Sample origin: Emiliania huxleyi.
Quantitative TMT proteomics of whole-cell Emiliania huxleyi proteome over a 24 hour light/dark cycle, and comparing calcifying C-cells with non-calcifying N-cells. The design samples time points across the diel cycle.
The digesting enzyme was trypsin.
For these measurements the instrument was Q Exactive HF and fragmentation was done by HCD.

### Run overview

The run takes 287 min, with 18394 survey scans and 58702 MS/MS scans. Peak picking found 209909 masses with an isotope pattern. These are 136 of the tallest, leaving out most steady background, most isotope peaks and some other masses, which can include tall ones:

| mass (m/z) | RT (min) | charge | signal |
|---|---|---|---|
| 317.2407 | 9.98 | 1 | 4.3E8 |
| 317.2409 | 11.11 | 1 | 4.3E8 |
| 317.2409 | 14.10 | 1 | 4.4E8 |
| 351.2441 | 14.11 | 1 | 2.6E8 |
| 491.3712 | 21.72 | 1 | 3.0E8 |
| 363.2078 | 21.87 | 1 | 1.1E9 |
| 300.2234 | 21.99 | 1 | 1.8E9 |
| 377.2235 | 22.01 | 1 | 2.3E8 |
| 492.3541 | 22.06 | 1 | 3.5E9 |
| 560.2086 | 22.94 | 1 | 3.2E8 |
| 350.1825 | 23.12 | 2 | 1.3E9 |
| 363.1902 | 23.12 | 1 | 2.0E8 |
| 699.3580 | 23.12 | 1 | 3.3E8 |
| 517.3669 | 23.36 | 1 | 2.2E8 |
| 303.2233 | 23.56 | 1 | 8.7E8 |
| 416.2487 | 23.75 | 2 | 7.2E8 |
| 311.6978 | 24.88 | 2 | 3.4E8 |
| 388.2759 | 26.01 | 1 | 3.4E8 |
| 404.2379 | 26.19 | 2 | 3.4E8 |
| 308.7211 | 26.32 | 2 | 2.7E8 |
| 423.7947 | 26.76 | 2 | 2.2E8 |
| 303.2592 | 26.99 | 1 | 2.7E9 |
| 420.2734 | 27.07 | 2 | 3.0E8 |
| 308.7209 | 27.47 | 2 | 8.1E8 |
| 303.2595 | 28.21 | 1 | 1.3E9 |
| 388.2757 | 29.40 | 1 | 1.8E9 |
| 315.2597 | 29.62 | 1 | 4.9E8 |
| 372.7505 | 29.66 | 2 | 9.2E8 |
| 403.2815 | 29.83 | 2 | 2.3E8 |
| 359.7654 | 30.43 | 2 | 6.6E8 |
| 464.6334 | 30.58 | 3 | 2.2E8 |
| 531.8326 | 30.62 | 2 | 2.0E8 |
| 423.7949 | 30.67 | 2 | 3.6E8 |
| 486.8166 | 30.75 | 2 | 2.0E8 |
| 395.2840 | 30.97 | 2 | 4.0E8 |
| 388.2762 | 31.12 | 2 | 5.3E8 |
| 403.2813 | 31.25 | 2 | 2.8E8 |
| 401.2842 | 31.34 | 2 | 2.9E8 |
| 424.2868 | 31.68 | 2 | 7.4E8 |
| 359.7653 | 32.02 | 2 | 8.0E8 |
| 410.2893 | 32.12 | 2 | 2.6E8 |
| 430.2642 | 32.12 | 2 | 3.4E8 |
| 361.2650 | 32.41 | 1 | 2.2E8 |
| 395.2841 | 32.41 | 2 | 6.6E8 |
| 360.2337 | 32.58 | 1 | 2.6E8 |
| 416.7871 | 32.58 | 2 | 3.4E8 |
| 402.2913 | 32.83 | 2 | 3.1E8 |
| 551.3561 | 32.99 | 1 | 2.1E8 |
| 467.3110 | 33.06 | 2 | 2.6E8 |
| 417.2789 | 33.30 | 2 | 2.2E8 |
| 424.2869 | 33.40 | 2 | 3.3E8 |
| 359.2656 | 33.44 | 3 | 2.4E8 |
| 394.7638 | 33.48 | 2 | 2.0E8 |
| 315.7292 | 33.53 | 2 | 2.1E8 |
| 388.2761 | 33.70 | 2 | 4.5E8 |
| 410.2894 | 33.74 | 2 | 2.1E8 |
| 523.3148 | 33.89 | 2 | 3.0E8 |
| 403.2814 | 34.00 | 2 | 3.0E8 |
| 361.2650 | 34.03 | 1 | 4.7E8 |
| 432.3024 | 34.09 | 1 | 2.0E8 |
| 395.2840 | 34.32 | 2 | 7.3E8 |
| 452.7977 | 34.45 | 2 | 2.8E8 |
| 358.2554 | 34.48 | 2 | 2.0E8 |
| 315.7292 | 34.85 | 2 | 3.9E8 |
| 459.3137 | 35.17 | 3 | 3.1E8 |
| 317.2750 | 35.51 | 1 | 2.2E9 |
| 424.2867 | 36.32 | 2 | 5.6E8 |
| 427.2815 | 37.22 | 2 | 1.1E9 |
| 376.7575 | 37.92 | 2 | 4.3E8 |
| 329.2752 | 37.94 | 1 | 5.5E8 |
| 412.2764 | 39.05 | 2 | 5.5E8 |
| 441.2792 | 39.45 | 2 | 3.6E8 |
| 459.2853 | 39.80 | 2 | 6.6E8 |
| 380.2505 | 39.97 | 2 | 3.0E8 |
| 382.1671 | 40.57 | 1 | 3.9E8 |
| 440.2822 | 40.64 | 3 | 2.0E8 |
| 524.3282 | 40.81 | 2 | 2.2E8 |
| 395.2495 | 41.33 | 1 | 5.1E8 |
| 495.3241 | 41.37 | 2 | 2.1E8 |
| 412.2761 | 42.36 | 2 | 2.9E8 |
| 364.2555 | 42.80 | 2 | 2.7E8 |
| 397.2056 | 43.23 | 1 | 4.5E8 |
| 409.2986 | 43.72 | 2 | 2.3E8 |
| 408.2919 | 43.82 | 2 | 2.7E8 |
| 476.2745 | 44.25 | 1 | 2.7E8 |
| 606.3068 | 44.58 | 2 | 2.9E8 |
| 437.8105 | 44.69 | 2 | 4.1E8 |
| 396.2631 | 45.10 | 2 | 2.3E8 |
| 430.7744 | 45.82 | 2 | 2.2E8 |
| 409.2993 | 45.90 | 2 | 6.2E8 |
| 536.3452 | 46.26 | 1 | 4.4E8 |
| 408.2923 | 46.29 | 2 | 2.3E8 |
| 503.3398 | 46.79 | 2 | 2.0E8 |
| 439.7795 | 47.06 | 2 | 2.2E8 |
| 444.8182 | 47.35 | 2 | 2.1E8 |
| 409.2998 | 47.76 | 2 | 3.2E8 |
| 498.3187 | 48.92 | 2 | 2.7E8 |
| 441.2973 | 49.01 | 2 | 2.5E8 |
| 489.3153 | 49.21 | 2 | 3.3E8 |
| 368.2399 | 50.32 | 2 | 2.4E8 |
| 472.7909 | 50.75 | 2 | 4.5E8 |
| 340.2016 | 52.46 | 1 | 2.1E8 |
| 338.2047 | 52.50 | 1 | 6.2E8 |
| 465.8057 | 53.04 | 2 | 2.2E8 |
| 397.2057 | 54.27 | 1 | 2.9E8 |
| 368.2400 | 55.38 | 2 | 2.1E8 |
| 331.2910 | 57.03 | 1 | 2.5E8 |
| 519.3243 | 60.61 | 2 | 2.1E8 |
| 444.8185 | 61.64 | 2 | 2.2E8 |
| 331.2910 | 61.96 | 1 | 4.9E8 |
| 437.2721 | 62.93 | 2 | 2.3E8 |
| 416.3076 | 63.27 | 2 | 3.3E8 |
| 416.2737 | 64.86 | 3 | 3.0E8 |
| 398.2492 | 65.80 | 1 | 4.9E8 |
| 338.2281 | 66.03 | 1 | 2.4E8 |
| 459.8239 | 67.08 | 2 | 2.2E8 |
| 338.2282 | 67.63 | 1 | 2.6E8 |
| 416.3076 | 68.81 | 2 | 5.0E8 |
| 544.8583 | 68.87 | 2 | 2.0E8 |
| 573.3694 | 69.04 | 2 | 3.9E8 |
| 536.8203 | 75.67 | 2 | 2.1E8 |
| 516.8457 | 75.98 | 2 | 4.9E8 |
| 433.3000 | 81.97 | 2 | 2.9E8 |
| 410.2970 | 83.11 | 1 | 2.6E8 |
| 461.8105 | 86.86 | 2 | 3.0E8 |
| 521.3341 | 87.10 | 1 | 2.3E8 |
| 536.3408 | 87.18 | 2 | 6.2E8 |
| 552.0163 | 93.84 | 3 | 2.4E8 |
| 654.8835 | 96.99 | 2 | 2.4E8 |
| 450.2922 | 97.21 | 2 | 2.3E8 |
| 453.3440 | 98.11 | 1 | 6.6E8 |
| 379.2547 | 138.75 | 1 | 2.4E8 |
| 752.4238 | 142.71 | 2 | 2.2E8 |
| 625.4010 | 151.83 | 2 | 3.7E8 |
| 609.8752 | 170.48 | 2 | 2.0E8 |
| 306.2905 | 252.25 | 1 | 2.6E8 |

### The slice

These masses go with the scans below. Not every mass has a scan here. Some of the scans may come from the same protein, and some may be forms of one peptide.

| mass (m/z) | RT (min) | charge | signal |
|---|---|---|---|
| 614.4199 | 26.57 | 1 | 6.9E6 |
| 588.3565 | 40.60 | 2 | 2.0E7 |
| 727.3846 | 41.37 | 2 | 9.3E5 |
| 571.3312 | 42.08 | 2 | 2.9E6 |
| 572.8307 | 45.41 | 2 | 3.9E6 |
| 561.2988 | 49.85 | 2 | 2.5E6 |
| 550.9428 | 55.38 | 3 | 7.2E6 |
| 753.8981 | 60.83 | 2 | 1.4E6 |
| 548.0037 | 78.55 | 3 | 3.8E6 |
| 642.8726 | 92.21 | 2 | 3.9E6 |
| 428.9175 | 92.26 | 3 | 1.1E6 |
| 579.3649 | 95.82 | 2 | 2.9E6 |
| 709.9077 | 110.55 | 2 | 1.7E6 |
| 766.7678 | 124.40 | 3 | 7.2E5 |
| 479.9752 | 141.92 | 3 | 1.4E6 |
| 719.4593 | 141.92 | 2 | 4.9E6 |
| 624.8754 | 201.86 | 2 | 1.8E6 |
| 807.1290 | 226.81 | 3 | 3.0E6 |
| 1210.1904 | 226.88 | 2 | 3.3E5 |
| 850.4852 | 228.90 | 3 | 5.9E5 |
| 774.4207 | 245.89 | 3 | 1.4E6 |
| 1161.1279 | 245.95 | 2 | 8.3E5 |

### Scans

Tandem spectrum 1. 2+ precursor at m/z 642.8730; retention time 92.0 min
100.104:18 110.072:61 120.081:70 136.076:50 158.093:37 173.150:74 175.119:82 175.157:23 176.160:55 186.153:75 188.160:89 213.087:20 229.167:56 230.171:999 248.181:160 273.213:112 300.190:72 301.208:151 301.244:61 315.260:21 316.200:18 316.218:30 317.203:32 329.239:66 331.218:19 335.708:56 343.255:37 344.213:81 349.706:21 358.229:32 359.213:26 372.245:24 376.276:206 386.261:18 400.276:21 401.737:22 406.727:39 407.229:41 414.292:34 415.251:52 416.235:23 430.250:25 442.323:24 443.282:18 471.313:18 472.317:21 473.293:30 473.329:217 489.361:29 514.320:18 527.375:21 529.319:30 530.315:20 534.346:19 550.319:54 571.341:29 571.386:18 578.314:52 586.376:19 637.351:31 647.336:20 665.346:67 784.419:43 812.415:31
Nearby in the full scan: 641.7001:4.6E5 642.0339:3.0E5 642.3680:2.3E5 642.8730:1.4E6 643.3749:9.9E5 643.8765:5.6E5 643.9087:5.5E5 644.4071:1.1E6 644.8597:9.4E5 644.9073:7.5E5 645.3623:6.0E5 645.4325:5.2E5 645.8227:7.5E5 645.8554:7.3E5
Top candidate: [TMT6plex]-AGGYSFPK[TMT6plex], probability 99%
Explained peaks:
ion	m/z
cleaved tag	230.171
y2	473.329
y1	376.276
b1	301.208
a1	273.213
imm F	120.081
b5	665.346
a4	550.319
b3	415.251
b4	578.314
imm Y	136.076
a6	784.419
b2	358.229
b6	812.415
a5	637.351
b5-H2O	647.336

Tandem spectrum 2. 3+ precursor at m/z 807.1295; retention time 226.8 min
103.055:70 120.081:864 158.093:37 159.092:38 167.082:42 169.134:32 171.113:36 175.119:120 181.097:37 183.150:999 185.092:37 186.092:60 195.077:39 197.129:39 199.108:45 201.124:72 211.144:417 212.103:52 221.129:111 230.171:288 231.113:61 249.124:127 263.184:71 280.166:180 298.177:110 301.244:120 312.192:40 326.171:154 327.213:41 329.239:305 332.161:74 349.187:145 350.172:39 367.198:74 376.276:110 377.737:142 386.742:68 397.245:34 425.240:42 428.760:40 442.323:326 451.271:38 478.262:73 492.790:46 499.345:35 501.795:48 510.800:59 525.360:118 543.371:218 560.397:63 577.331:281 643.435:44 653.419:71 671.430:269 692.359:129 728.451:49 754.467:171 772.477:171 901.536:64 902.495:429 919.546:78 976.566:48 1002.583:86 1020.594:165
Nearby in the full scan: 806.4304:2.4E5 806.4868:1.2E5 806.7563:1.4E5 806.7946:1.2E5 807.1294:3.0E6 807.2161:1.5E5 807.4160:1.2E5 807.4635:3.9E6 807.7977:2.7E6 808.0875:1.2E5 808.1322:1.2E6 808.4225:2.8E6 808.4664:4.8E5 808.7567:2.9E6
Top candidate: [TMT6plex]-VLTQTFTPLSSLPIDVTTTR, probability 99%
Explained peaks:
ion	m/z
PL-CO internal	183.150
imm F	120.081
y8	902.495
PL internal	211.144
b2	442.323
b1	329.239
cleaved tag	230.171
y5	577.331
b4	671.430
b3	543.371
y5-H2O²⁺	280.166
b5-H2O	754.467
b5	772.477
b7	1020.594
PID internal	326.171
y6	692.359
TF internal	249.124
a1	301.244
y1	175.119
b3-H2O	525.360
TF-CO internal	221.129
PLS internal	298.177
b7-H2O	1002.583
b6	919.546
TFT-H2O internal	332.161
y4	478.262
LS internal	201.124
b4-H2O	653.419
b6-H2O	901.536
TF-H2O internal	231.113
TP internal	199.108
a4	643.435
PIDV internal	425.240
TPL internal	312.192
TFT internal	350.172
TP-H2O internal	181.097
y1-NH3	158.093
TP-CO internal	171.113

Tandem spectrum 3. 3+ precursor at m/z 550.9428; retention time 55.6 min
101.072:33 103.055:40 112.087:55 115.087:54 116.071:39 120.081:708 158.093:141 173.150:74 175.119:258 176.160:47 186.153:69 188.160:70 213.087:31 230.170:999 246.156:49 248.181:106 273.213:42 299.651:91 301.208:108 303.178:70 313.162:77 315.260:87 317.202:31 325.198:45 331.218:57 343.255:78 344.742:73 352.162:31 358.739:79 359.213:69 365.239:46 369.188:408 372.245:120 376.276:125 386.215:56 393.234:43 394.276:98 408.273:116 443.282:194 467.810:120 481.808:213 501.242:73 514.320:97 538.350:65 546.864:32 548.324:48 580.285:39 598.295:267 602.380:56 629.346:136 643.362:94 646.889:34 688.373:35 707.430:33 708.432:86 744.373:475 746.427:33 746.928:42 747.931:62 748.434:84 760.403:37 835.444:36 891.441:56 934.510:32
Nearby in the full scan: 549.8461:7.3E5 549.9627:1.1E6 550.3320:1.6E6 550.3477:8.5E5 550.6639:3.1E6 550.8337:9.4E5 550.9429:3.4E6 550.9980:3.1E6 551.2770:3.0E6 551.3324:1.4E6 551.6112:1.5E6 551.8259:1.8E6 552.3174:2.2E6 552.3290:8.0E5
Top candidate: unknown

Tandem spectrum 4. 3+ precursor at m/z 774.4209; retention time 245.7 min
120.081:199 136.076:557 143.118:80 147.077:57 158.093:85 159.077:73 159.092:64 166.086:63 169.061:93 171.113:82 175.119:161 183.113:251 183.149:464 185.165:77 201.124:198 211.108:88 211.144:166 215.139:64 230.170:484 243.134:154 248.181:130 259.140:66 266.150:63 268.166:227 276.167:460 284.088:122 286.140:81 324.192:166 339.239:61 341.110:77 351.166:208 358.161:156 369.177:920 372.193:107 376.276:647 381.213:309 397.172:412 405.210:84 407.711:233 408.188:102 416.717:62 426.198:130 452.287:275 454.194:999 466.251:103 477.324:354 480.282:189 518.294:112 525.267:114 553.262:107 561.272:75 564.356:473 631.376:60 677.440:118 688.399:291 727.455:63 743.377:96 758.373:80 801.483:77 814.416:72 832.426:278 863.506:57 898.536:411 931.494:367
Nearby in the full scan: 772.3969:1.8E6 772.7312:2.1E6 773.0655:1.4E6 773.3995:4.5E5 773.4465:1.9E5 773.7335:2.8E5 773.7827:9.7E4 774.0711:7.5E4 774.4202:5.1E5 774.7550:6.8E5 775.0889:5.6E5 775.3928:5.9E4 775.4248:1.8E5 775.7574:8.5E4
Top candidate: [TMT6plex]-SDELSAVIEDAVDAISTK[TMT6plex], probability 90%
Explained peaks:
ion	m/z
y1	376.276
cleaved tag	230.170
y3	564.356
b7	931.494
y2	477.324
b6	832.426
y4	677.440
b5-H2O	743.377
b3	561.272
b6-H2O	814.416
y6	863.506

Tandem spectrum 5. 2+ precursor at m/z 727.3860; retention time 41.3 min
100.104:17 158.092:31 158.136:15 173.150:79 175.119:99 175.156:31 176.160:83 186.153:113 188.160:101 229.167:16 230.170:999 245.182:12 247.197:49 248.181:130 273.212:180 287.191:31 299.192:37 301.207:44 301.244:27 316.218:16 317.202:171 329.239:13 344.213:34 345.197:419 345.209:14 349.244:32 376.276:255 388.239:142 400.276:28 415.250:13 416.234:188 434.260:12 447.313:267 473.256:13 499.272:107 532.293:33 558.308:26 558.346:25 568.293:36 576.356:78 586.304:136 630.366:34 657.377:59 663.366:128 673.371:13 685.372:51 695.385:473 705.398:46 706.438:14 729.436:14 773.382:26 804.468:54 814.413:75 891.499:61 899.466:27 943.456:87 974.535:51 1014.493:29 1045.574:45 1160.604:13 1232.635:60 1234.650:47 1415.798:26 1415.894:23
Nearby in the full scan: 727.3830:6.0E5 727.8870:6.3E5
Top candidate: [TMT6plex]-DAM[Oxidation]SVEEAK[TMT6plex], probability 99%
Explained peaks:
ion	m/z
cleaved tag	230.170
p-CH4SO²⁺	695.385
b1	345.197
y2	447.313
y1	376.276
b2	416.234
a1	317.202
a2	388.239
b4-CH4SO	586.304
b3-CH4SO	499.272
b7-CH4SO	943.456
y3	576.356
b6-CH4SO	814.413
y6	891.499
y5	804.468
y7-CH4SO	974.535
b5-CH4SO	685.372
y4	705.398
y8-CH4SO	1045.574
b8-CH4SO	1014.493
y3-H2O	558.346

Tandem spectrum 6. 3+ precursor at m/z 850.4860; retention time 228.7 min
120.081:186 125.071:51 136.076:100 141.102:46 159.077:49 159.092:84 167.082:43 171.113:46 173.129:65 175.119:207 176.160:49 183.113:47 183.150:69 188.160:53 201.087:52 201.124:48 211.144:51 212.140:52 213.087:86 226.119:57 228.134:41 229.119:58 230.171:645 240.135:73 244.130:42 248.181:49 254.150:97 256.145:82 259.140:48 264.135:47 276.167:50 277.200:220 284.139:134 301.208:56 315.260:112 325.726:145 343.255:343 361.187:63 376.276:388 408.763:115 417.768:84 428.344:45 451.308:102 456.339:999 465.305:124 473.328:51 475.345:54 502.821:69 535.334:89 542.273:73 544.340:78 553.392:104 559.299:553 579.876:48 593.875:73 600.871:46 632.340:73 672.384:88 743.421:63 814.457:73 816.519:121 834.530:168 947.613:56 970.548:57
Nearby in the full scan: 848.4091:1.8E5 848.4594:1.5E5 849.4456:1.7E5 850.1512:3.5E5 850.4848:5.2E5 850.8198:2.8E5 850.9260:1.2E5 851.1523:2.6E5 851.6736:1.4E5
Top candidate: [TMT6plex]-LLPPPSIGTVESASGVAALPWTR selected as M+1, probability 99%
Explained peaks:
ion	m/z
b2	456.339
cleaved tag	230.171
y4	559.299
b1	343.255
y1	175.119
b6	834.530
PW internal	284.139
b6-H2O	816.519
a1	315.260
b3	553.392
y5	672.384
imm W	159.092
PW-CO internal	256.145
y4-NH3	542.273
y7	814.457
LP-CO internal	183.150
SI-CO internal	173.129
y6	743.421
VE internal	229.119
SGV-H2O internal	226.119
y9	970.548
b7	947.613
LP internal	211.144
y2	276.167
GT internal	159.077
y2-NH3	259.140
SI internal	201.124
SI-H2O internal	183.113
IG internal	171.113
a2	428.344
SGV internal	244.130
GVA internal	228.134

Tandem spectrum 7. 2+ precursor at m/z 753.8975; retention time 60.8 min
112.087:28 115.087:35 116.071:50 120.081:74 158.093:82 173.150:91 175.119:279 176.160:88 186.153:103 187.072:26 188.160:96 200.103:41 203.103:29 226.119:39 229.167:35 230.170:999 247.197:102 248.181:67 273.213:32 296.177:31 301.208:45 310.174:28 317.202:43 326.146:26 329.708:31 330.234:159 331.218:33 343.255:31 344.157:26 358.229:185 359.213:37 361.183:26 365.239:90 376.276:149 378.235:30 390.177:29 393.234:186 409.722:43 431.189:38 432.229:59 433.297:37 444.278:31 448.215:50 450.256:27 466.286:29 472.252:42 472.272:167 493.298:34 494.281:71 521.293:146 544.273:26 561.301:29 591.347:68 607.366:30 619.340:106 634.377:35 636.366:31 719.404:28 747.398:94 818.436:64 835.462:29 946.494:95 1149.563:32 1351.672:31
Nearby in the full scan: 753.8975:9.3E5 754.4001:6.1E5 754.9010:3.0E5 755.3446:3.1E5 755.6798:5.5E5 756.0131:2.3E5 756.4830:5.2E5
Top candidate: [TMT6plex]-QNFQAQLSGER, probability 99%
Explained peaks:
ion	m/z
cleaved tag	230.170
y1	175.119
b1	358.229
b2	472.272
a1	330.234
b3	619.340
b6	946.494
b4	747.398
y1-NH3	158.093
imm F	120.081
a3	591.347
b5	818.436
y4	448.215
y4-NH3	431.189
y10	1149.563
a2	444.278
NFQ internal	390.177
y5	561.301
a4	719.404
imm R-NH3	112.087
y5-NH3	544.273
y3	361.183
y3-NH3	344.157

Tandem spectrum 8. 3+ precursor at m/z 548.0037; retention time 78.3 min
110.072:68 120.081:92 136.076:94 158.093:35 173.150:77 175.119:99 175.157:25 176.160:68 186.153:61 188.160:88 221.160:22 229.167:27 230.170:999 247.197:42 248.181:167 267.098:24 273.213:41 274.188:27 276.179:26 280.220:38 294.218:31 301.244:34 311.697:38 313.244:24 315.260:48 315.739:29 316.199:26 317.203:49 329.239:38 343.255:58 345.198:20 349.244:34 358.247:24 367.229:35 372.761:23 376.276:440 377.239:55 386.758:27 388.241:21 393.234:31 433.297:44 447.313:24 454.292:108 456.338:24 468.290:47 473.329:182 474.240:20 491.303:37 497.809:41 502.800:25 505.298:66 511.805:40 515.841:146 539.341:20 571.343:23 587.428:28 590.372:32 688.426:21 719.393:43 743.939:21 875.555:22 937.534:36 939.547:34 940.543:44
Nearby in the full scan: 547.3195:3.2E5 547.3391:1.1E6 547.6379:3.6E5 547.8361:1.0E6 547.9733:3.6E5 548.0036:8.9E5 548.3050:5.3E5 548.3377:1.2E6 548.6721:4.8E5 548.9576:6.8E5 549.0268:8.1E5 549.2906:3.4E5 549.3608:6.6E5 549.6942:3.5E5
Top candidate: [TMT6plex]-K[TMT6plex]AGGYSFPK[TMT6plex], probability 99%
Explained peaks:
ion	m/z
cleaved tag	230.170
y1	376.276
y2	473.329
imm Y	136.076
imm F	120.081
b5²⁺	468.290
b6²⁺	511.805
b3-H2O²⁺	349.244
b1²⁺	294.218
b1	587.428
b4²⁺	386.758
b6-H2O²⁺	502.800
b3²⁺	358.247

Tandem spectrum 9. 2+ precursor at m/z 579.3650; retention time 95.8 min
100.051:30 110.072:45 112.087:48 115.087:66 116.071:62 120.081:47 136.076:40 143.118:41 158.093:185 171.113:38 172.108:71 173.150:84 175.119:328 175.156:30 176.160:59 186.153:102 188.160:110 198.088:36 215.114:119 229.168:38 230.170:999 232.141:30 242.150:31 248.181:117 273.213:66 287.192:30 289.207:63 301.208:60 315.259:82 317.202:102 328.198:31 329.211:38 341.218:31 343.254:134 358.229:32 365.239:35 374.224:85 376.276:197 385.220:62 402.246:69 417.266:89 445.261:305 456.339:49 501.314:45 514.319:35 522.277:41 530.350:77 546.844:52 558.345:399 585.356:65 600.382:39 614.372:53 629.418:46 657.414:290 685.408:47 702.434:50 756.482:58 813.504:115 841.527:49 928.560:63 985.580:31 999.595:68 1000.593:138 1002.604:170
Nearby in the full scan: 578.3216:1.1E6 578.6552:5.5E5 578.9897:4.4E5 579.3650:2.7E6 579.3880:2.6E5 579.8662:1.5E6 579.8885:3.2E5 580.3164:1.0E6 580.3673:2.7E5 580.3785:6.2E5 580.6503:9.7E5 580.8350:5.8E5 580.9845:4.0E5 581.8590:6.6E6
Top candidate: [TMT6plex]-SGAIVVGLGR, probability 99%
Explained peaks:
ion	m/z
cleaved tag	230.170
b4	558.345
y1	175.119
b3	445.261
b5	657.414
y1-NH3	158.093
y2-NH3	215.114
b7	813.504
b1	317.202
a3	417.266
b2	374.224
a4	530.350
y4	402.246
a1	289.207
y4-NH3	385.220
b6	756.482
y9	841.527
imm R-NH3	112.087
a5	629.418
y5	501.314
y6	600.382
y3-NH3	328.198
GAIV internal	341.218
GAI internal	242.150
y2	232.141

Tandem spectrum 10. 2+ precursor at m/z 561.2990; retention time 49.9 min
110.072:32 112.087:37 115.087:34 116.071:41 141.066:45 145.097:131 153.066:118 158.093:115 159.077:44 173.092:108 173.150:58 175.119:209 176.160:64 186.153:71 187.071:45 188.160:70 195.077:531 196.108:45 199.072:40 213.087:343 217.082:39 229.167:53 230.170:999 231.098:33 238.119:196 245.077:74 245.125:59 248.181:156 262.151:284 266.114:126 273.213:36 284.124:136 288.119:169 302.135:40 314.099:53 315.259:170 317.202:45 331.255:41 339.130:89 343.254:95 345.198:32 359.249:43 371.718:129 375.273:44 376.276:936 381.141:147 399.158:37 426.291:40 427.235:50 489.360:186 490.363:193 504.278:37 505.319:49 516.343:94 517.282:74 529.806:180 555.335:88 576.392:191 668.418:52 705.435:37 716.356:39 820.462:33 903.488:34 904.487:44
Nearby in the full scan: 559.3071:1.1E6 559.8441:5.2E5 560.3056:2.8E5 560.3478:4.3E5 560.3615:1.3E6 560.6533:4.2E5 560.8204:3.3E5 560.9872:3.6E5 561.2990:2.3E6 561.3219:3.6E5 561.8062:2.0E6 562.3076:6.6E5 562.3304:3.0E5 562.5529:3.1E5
Top candidate: [Acetyl]-STADESIK[TMT6plex], probability 99%
Explained peaks:
ion	m/z
cleaved tag	230.170
y1	376.276
b2-H2O	213.087
y3	576.392
y2	489.360
TAD internal	288.119
b3-H2O	284.124
y1-NH3	359.249
b3	302.135
y4	705.435
y5	820.462
b2	231.098

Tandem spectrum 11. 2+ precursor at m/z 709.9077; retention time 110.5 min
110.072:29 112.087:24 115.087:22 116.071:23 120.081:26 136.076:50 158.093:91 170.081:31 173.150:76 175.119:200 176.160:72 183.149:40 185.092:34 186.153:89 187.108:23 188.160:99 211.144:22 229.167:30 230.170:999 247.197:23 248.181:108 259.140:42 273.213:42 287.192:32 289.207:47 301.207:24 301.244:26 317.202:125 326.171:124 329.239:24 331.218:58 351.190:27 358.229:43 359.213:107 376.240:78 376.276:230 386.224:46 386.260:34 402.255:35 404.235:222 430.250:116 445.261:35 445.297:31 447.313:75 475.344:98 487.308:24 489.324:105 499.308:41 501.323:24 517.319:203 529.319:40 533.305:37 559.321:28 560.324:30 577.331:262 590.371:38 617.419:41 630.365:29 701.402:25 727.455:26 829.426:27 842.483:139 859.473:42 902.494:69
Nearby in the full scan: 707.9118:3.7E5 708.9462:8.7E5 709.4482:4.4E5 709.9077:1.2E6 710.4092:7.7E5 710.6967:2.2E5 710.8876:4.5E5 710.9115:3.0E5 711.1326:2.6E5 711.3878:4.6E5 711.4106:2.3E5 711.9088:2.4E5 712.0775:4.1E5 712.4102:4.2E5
Compared with scan 2, this peptide measures about 1000.57 Da lighter. Shared peaks include scan 2's y1, y5 and y8.
Top candidate: [TMT6plex]-SSLPIDVTTTR, probability 99%
Explained peaks:
ion	m/z
cleaved tag	230.170
y5	577.331
b2	404.235
b3	517.319
y1	175.119
b6	842.483
b1	317.202
PID internal	326.171
a3	489.324
y1-NH3	158.093
a2	376.240
y8	902.494
a1	289.207
b2-H2O	386.224
y2-NH3	259.140
b3-H2O	499.308
y5-H2O	559.321
b5	727.455
imm R-NH3	112.087

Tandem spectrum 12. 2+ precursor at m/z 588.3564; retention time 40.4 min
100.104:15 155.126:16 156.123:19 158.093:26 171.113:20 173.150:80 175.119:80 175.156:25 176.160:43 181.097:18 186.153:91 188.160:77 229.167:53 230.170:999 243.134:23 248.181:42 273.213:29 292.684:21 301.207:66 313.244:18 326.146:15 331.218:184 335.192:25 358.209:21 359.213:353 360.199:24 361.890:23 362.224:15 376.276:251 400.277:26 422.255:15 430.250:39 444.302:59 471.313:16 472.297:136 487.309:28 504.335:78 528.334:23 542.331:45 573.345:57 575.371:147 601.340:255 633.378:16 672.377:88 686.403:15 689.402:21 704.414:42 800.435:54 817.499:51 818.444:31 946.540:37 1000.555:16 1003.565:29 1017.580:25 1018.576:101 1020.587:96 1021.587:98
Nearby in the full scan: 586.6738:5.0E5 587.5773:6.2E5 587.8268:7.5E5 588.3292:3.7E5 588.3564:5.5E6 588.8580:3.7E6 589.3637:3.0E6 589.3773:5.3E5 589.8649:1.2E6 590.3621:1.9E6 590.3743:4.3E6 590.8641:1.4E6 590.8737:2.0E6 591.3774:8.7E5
Top candidate: [TMT6plex]-ELEAAGK[TMT6plex], probability 95%
Explained peaks:
ion	m/z
cleaved tag	230.170
b1	359.213
b3	601.340
y1	376.276
a1	331.218
y4	575.371
b2	472.297
b4	672.377
y3	504.335
a2	444.302
a3	573.345
b6	800.435
y6	817.499
y5	704.414
y3-NH3	487.309
LE internal	243.134
y5-H2O	686.403

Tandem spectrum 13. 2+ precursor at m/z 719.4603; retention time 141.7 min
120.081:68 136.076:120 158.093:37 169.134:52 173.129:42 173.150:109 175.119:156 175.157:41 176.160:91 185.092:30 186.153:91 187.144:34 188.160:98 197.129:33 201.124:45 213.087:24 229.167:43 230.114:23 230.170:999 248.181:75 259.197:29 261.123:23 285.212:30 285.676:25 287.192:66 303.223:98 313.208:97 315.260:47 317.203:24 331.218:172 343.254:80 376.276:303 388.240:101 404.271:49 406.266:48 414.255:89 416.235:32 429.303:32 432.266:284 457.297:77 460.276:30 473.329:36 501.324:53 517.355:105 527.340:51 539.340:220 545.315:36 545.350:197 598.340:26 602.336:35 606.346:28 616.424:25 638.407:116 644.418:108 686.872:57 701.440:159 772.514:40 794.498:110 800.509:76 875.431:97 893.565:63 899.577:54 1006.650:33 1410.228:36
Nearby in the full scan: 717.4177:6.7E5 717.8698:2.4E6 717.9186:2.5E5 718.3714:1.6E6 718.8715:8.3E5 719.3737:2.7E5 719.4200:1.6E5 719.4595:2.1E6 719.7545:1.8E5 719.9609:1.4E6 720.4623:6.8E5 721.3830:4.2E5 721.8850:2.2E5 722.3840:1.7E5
Top candidate: [TMT6plex]-TTIVGVVYK[TMT6plex], probability 99%
Explained peaks:
ion	m/z
cleaved tag	230.170
y1	376.276
b2	432.266
y2	539.340
b3	545.350
b1	331.218
b5	701.440
imm Y	136.076
y3	638.407
y5	794.498
b4	644.418
a3	517.355
a1	303.223
b2-H2O	414.255
b6	800.509
y6	893.565
b7	899.577
b3-H2O	527.340
a2	404.271
a6	772.514
y7	1006.650
a4	616.424

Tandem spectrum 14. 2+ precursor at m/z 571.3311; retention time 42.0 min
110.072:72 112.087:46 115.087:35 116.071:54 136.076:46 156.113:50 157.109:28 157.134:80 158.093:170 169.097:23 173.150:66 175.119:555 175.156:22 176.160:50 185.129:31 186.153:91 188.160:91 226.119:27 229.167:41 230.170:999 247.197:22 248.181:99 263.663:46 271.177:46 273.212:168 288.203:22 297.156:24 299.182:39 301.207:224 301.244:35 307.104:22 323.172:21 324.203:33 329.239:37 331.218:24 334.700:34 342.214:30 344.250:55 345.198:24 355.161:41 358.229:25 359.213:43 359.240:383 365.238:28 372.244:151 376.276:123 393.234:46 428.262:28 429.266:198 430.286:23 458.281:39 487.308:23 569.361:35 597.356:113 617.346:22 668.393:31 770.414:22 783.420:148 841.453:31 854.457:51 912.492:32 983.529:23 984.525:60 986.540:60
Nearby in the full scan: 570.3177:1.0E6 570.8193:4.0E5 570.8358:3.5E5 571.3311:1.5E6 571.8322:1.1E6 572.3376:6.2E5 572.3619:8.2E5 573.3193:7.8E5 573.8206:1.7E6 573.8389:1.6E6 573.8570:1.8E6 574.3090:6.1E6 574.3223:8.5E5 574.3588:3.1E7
Top candidate: [TMT6plex]-AAGPAADALR, probability 99%
Explained peaks:
ion	m/z
cleaved tag	230.170
y1	175.119
y3	359.240
b1	301.207
b3	429.266
y1-NH3	158.093
a1	273.212
b2	372.244
b7	783.420
b5	597.356
AL-CO internal	157.134
a2	344.250
b8	854.457
y2-NH3	271.177
imm R-NH3	112.087
PAAD internal	355.161
a5	569.361
b6	668.393
y9	841.453
AL internal	185.129
y3-NH3	342.214
y1-H2O	157.109
AGP internal	226.119
AGPA internal	297.156
PA internal	169.097
y2	288.203
y8	770.414

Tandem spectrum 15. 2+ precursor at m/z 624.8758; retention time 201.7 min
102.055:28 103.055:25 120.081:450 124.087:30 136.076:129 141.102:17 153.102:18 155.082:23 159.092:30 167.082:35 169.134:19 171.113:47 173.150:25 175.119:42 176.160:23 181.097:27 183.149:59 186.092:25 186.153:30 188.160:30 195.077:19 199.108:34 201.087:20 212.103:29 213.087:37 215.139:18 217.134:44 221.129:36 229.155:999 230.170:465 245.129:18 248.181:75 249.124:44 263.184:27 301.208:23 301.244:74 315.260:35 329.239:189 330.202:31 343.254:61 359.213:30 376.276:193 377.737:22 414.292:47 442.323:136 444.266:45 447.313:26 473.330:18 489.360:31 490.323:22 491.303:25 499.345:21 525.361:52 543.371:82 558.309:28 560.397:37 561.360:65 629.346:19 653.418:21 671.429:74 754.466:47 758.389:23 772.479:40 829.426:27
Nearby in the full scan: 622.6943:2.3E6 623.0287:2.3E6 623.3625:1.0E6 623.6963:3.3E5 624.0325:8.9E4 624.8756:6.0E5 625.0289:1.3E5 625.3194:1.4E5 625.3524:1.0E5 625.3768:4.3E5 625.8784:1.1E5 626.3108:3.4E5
Compared with scan 2, the neutral mass is about 1170.63 Da lighter. The peaks in common include scan 2's b1, b2, b3, b4 and b5.
Top candidate: [TMT6plex]-VLTQTFTPL, probability 99%
Explained peaks:
ion	m/z
y2	229.155
cleaved tag	230.170
imm F	120.081
b1	329.239
b2	442.323
b3	543.371
a1	301.244
b4	671.429
b3-H2O	525.361
b5-H2O	754.466
TP-CO internal	171.113
TF internal	249.124
b5	772.479
TF-CO internal	221.129
TP internal	199.108
y3	330.202
TP-H2O internal	181.097
b4-H2O	653.418
LT internal	215.139

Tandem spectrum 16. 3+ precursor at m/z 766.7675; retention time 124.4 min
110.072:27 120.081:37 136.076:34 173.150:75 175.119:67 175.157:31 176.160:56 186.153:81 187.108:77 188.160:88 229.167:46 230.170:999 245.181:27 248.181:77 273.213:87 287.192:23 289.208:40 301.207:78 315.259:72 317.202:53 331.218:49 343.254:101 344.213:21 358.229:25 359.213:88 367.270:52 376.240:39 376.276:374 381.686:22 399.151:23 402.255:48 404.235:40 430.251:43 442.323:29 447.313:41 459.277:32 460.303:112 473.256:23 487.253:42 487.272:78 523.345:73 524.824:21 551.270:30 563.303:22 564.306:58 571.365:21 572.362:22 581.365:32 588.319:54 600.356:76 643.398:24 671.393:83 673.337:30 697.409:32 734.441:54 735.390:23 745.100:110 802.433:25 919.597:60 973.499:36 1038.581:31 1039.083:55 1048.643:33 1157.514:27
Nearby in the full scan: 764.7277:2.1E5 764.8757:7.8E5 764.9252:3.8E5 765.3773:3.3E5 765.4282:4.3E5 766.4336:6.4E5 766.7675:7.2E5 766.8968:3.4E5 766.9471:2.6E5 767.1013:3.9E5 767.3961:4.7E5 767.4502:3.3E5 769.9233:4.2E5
Top candidate: no peptide assigned

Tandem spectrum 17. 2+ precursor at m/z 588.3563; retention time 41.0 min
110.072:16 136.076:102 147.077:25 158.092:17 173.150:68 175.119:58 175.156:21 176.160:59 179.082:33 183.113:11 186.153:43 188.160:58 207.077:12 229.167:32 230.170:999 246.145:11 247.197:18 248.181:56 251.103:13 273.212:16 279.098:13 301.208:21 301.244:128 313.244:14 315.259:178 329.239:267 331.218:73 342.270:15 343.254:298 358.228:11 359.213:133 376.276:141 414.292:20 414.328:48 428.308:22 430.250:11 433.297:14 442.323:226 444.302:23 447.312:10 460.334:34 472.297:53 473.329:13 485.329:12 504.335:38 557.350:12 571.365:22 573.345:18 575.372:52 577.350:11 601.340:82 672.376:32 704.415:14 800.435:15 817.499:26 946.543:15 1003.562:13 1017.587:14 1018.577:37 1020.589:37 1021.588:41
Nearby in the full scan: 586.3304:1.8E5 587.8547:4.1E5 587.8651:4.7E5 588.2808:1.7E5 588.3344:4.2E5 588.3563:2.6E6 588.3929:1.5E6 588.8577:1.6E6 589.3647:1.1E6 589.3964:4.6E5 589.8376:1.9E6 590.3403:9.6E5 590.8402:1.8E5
Same precursor as scan 12. Recurring here: scan 12's b3, b4, b6, y1, y3, y4, y5 and y6.
Top candidate: [TMT6plex]-ELEAAGK[TMT6plex], probability 99%
Explained peaks:
ion	m/z
cleaved tag	230.170
y1	376.276
b1	359.213
b3	601.340
a1	331.218
b2	472.297
y4	575.372
y3	504.335
b4	672.376
y6	817.499
a2	444.302
a3	573.345
b6	800.435
y5	704.415
y2	433.297

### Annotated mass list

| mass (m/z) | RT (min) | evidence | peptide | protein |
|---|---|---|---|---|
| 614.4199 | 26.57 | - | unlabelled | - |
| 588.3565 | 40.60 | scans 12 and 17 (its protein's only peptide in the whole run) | [TMT6plex]-ELEAAGK[TMT6plex] | Histone deacetylase domain-containing protein (R1FEW0) (rests on one peptide) |
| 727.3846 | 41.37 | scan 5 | [TMT6plex]-DAM[Oxidation]SVEEAK[TMT6plex] | Proteasome subunit beta (A0A7S3SRV6) |
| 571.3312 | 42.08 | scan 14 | [TMT6plex]-AAGPAADALR | Uncharacterized protein (R1DAQ4) |
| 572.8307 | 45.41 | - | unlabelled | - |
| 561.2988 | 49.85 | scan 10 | [Acetyl]-STADESIK[TMT6plex] | Uncharacterized protein (R1DAQ4) |
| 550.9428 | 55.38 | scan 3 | unlabelled | - |
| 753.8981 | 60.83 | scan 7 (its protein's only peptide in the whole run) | [TMT6plex]-QNFQAQLSGER | Uncharacterized protein (A0A7S3TYH9) (rests on one peptide) |
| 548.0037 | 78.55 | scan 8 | [TMT6plex]-K[TMT6plex]AGGYSFPK[TMT6plex] | Proteasome subunit beta (A0A7S3SRV6) |
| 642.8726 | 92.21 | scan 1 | [TMT6plex]-AGGYSFPK[TMT6plex] | Proteasome subunit beta (A0A7S3SRV6) |
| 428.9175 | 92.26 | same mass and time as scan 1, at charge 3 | [TMT6plex]-AGGYSFPK[TMT6plex] | Proteasome subunit beta (A0A7S3SRV6) |
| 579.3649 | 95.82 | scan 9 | [TMT6plex]-SGAIVVGLGR | Uncharacterized protein (R1DAQ4) |
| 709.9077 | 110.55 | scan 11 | [TMT6plex]-SSLPIDVTTTR | Proteasome subunit beta (A0A7S3SRV6) |
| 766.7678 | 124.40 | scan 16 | unlabelled | - |
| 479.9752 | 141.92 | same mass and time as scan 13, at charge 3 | [TMT6plex]-TTIVGVVYK[TMT6plex] | Proteasome subunit beta (A0A7S3SRV6) |
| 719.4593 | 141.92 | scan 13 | [TMT6plex]-TTIVGVVYK[TMT6plex] | Proteasome subunit beta (A0A7S3SRV6) |
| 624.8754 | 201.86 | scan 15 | [TMT6plex]-VLTQTFTPL | Proteasome subunit beta (A0A7S3SRV6) |
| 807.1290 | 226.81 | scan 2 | [TMT6plex]-VLTQTFTPLSSLPIDVTTTR | Proteasome subunit beta (A0A7S3SRV6) |
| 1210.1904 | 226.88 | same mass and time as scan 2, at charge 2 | [TMT6plex]-VLTQTFTPLSSLPIDVTTTR | Proteasome subunit beta (A0A7S3SRV6) |
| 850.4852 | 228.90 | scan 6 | [TMT6plex]-LLPPPSIGTVESASGVAALPWTR selected as M+1 | Uncharacterized protein (R1DAQ4) |
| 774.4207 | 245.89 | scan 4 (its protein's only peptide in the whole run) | [TMT6plex]-SDELSAVIEDAVDAISTK[TMT6plex] | Uncharacterized protein (R1D580) (rests on one peptide) |
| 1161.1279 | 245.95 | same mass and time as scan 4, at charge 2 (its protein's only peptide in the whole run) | [TMT6plex]-SDELSAVIEDAVDAISTK[TMT6plex] | Uncharacterized protein (R1D580) (rests on one peptide) |

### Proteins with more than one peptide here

- Scans 1, 2, 5, 8, 11, 13 and 15: 7 peptides of Proteasome subunit beta (EHUX00137_LOCUS25566, A0A7S3SRV6). These scans cover residues 52-60, 195-203, 250-258 and 263-282 of its 290 residues.
- Scans 6, 9, 10 and 14: 4 peptides of Uncharacterized protein (EMIHUDRAFT_434469, R1DAQ4). These scans cover residues 2-9, 14-33 and 132-154 of its 174 residues.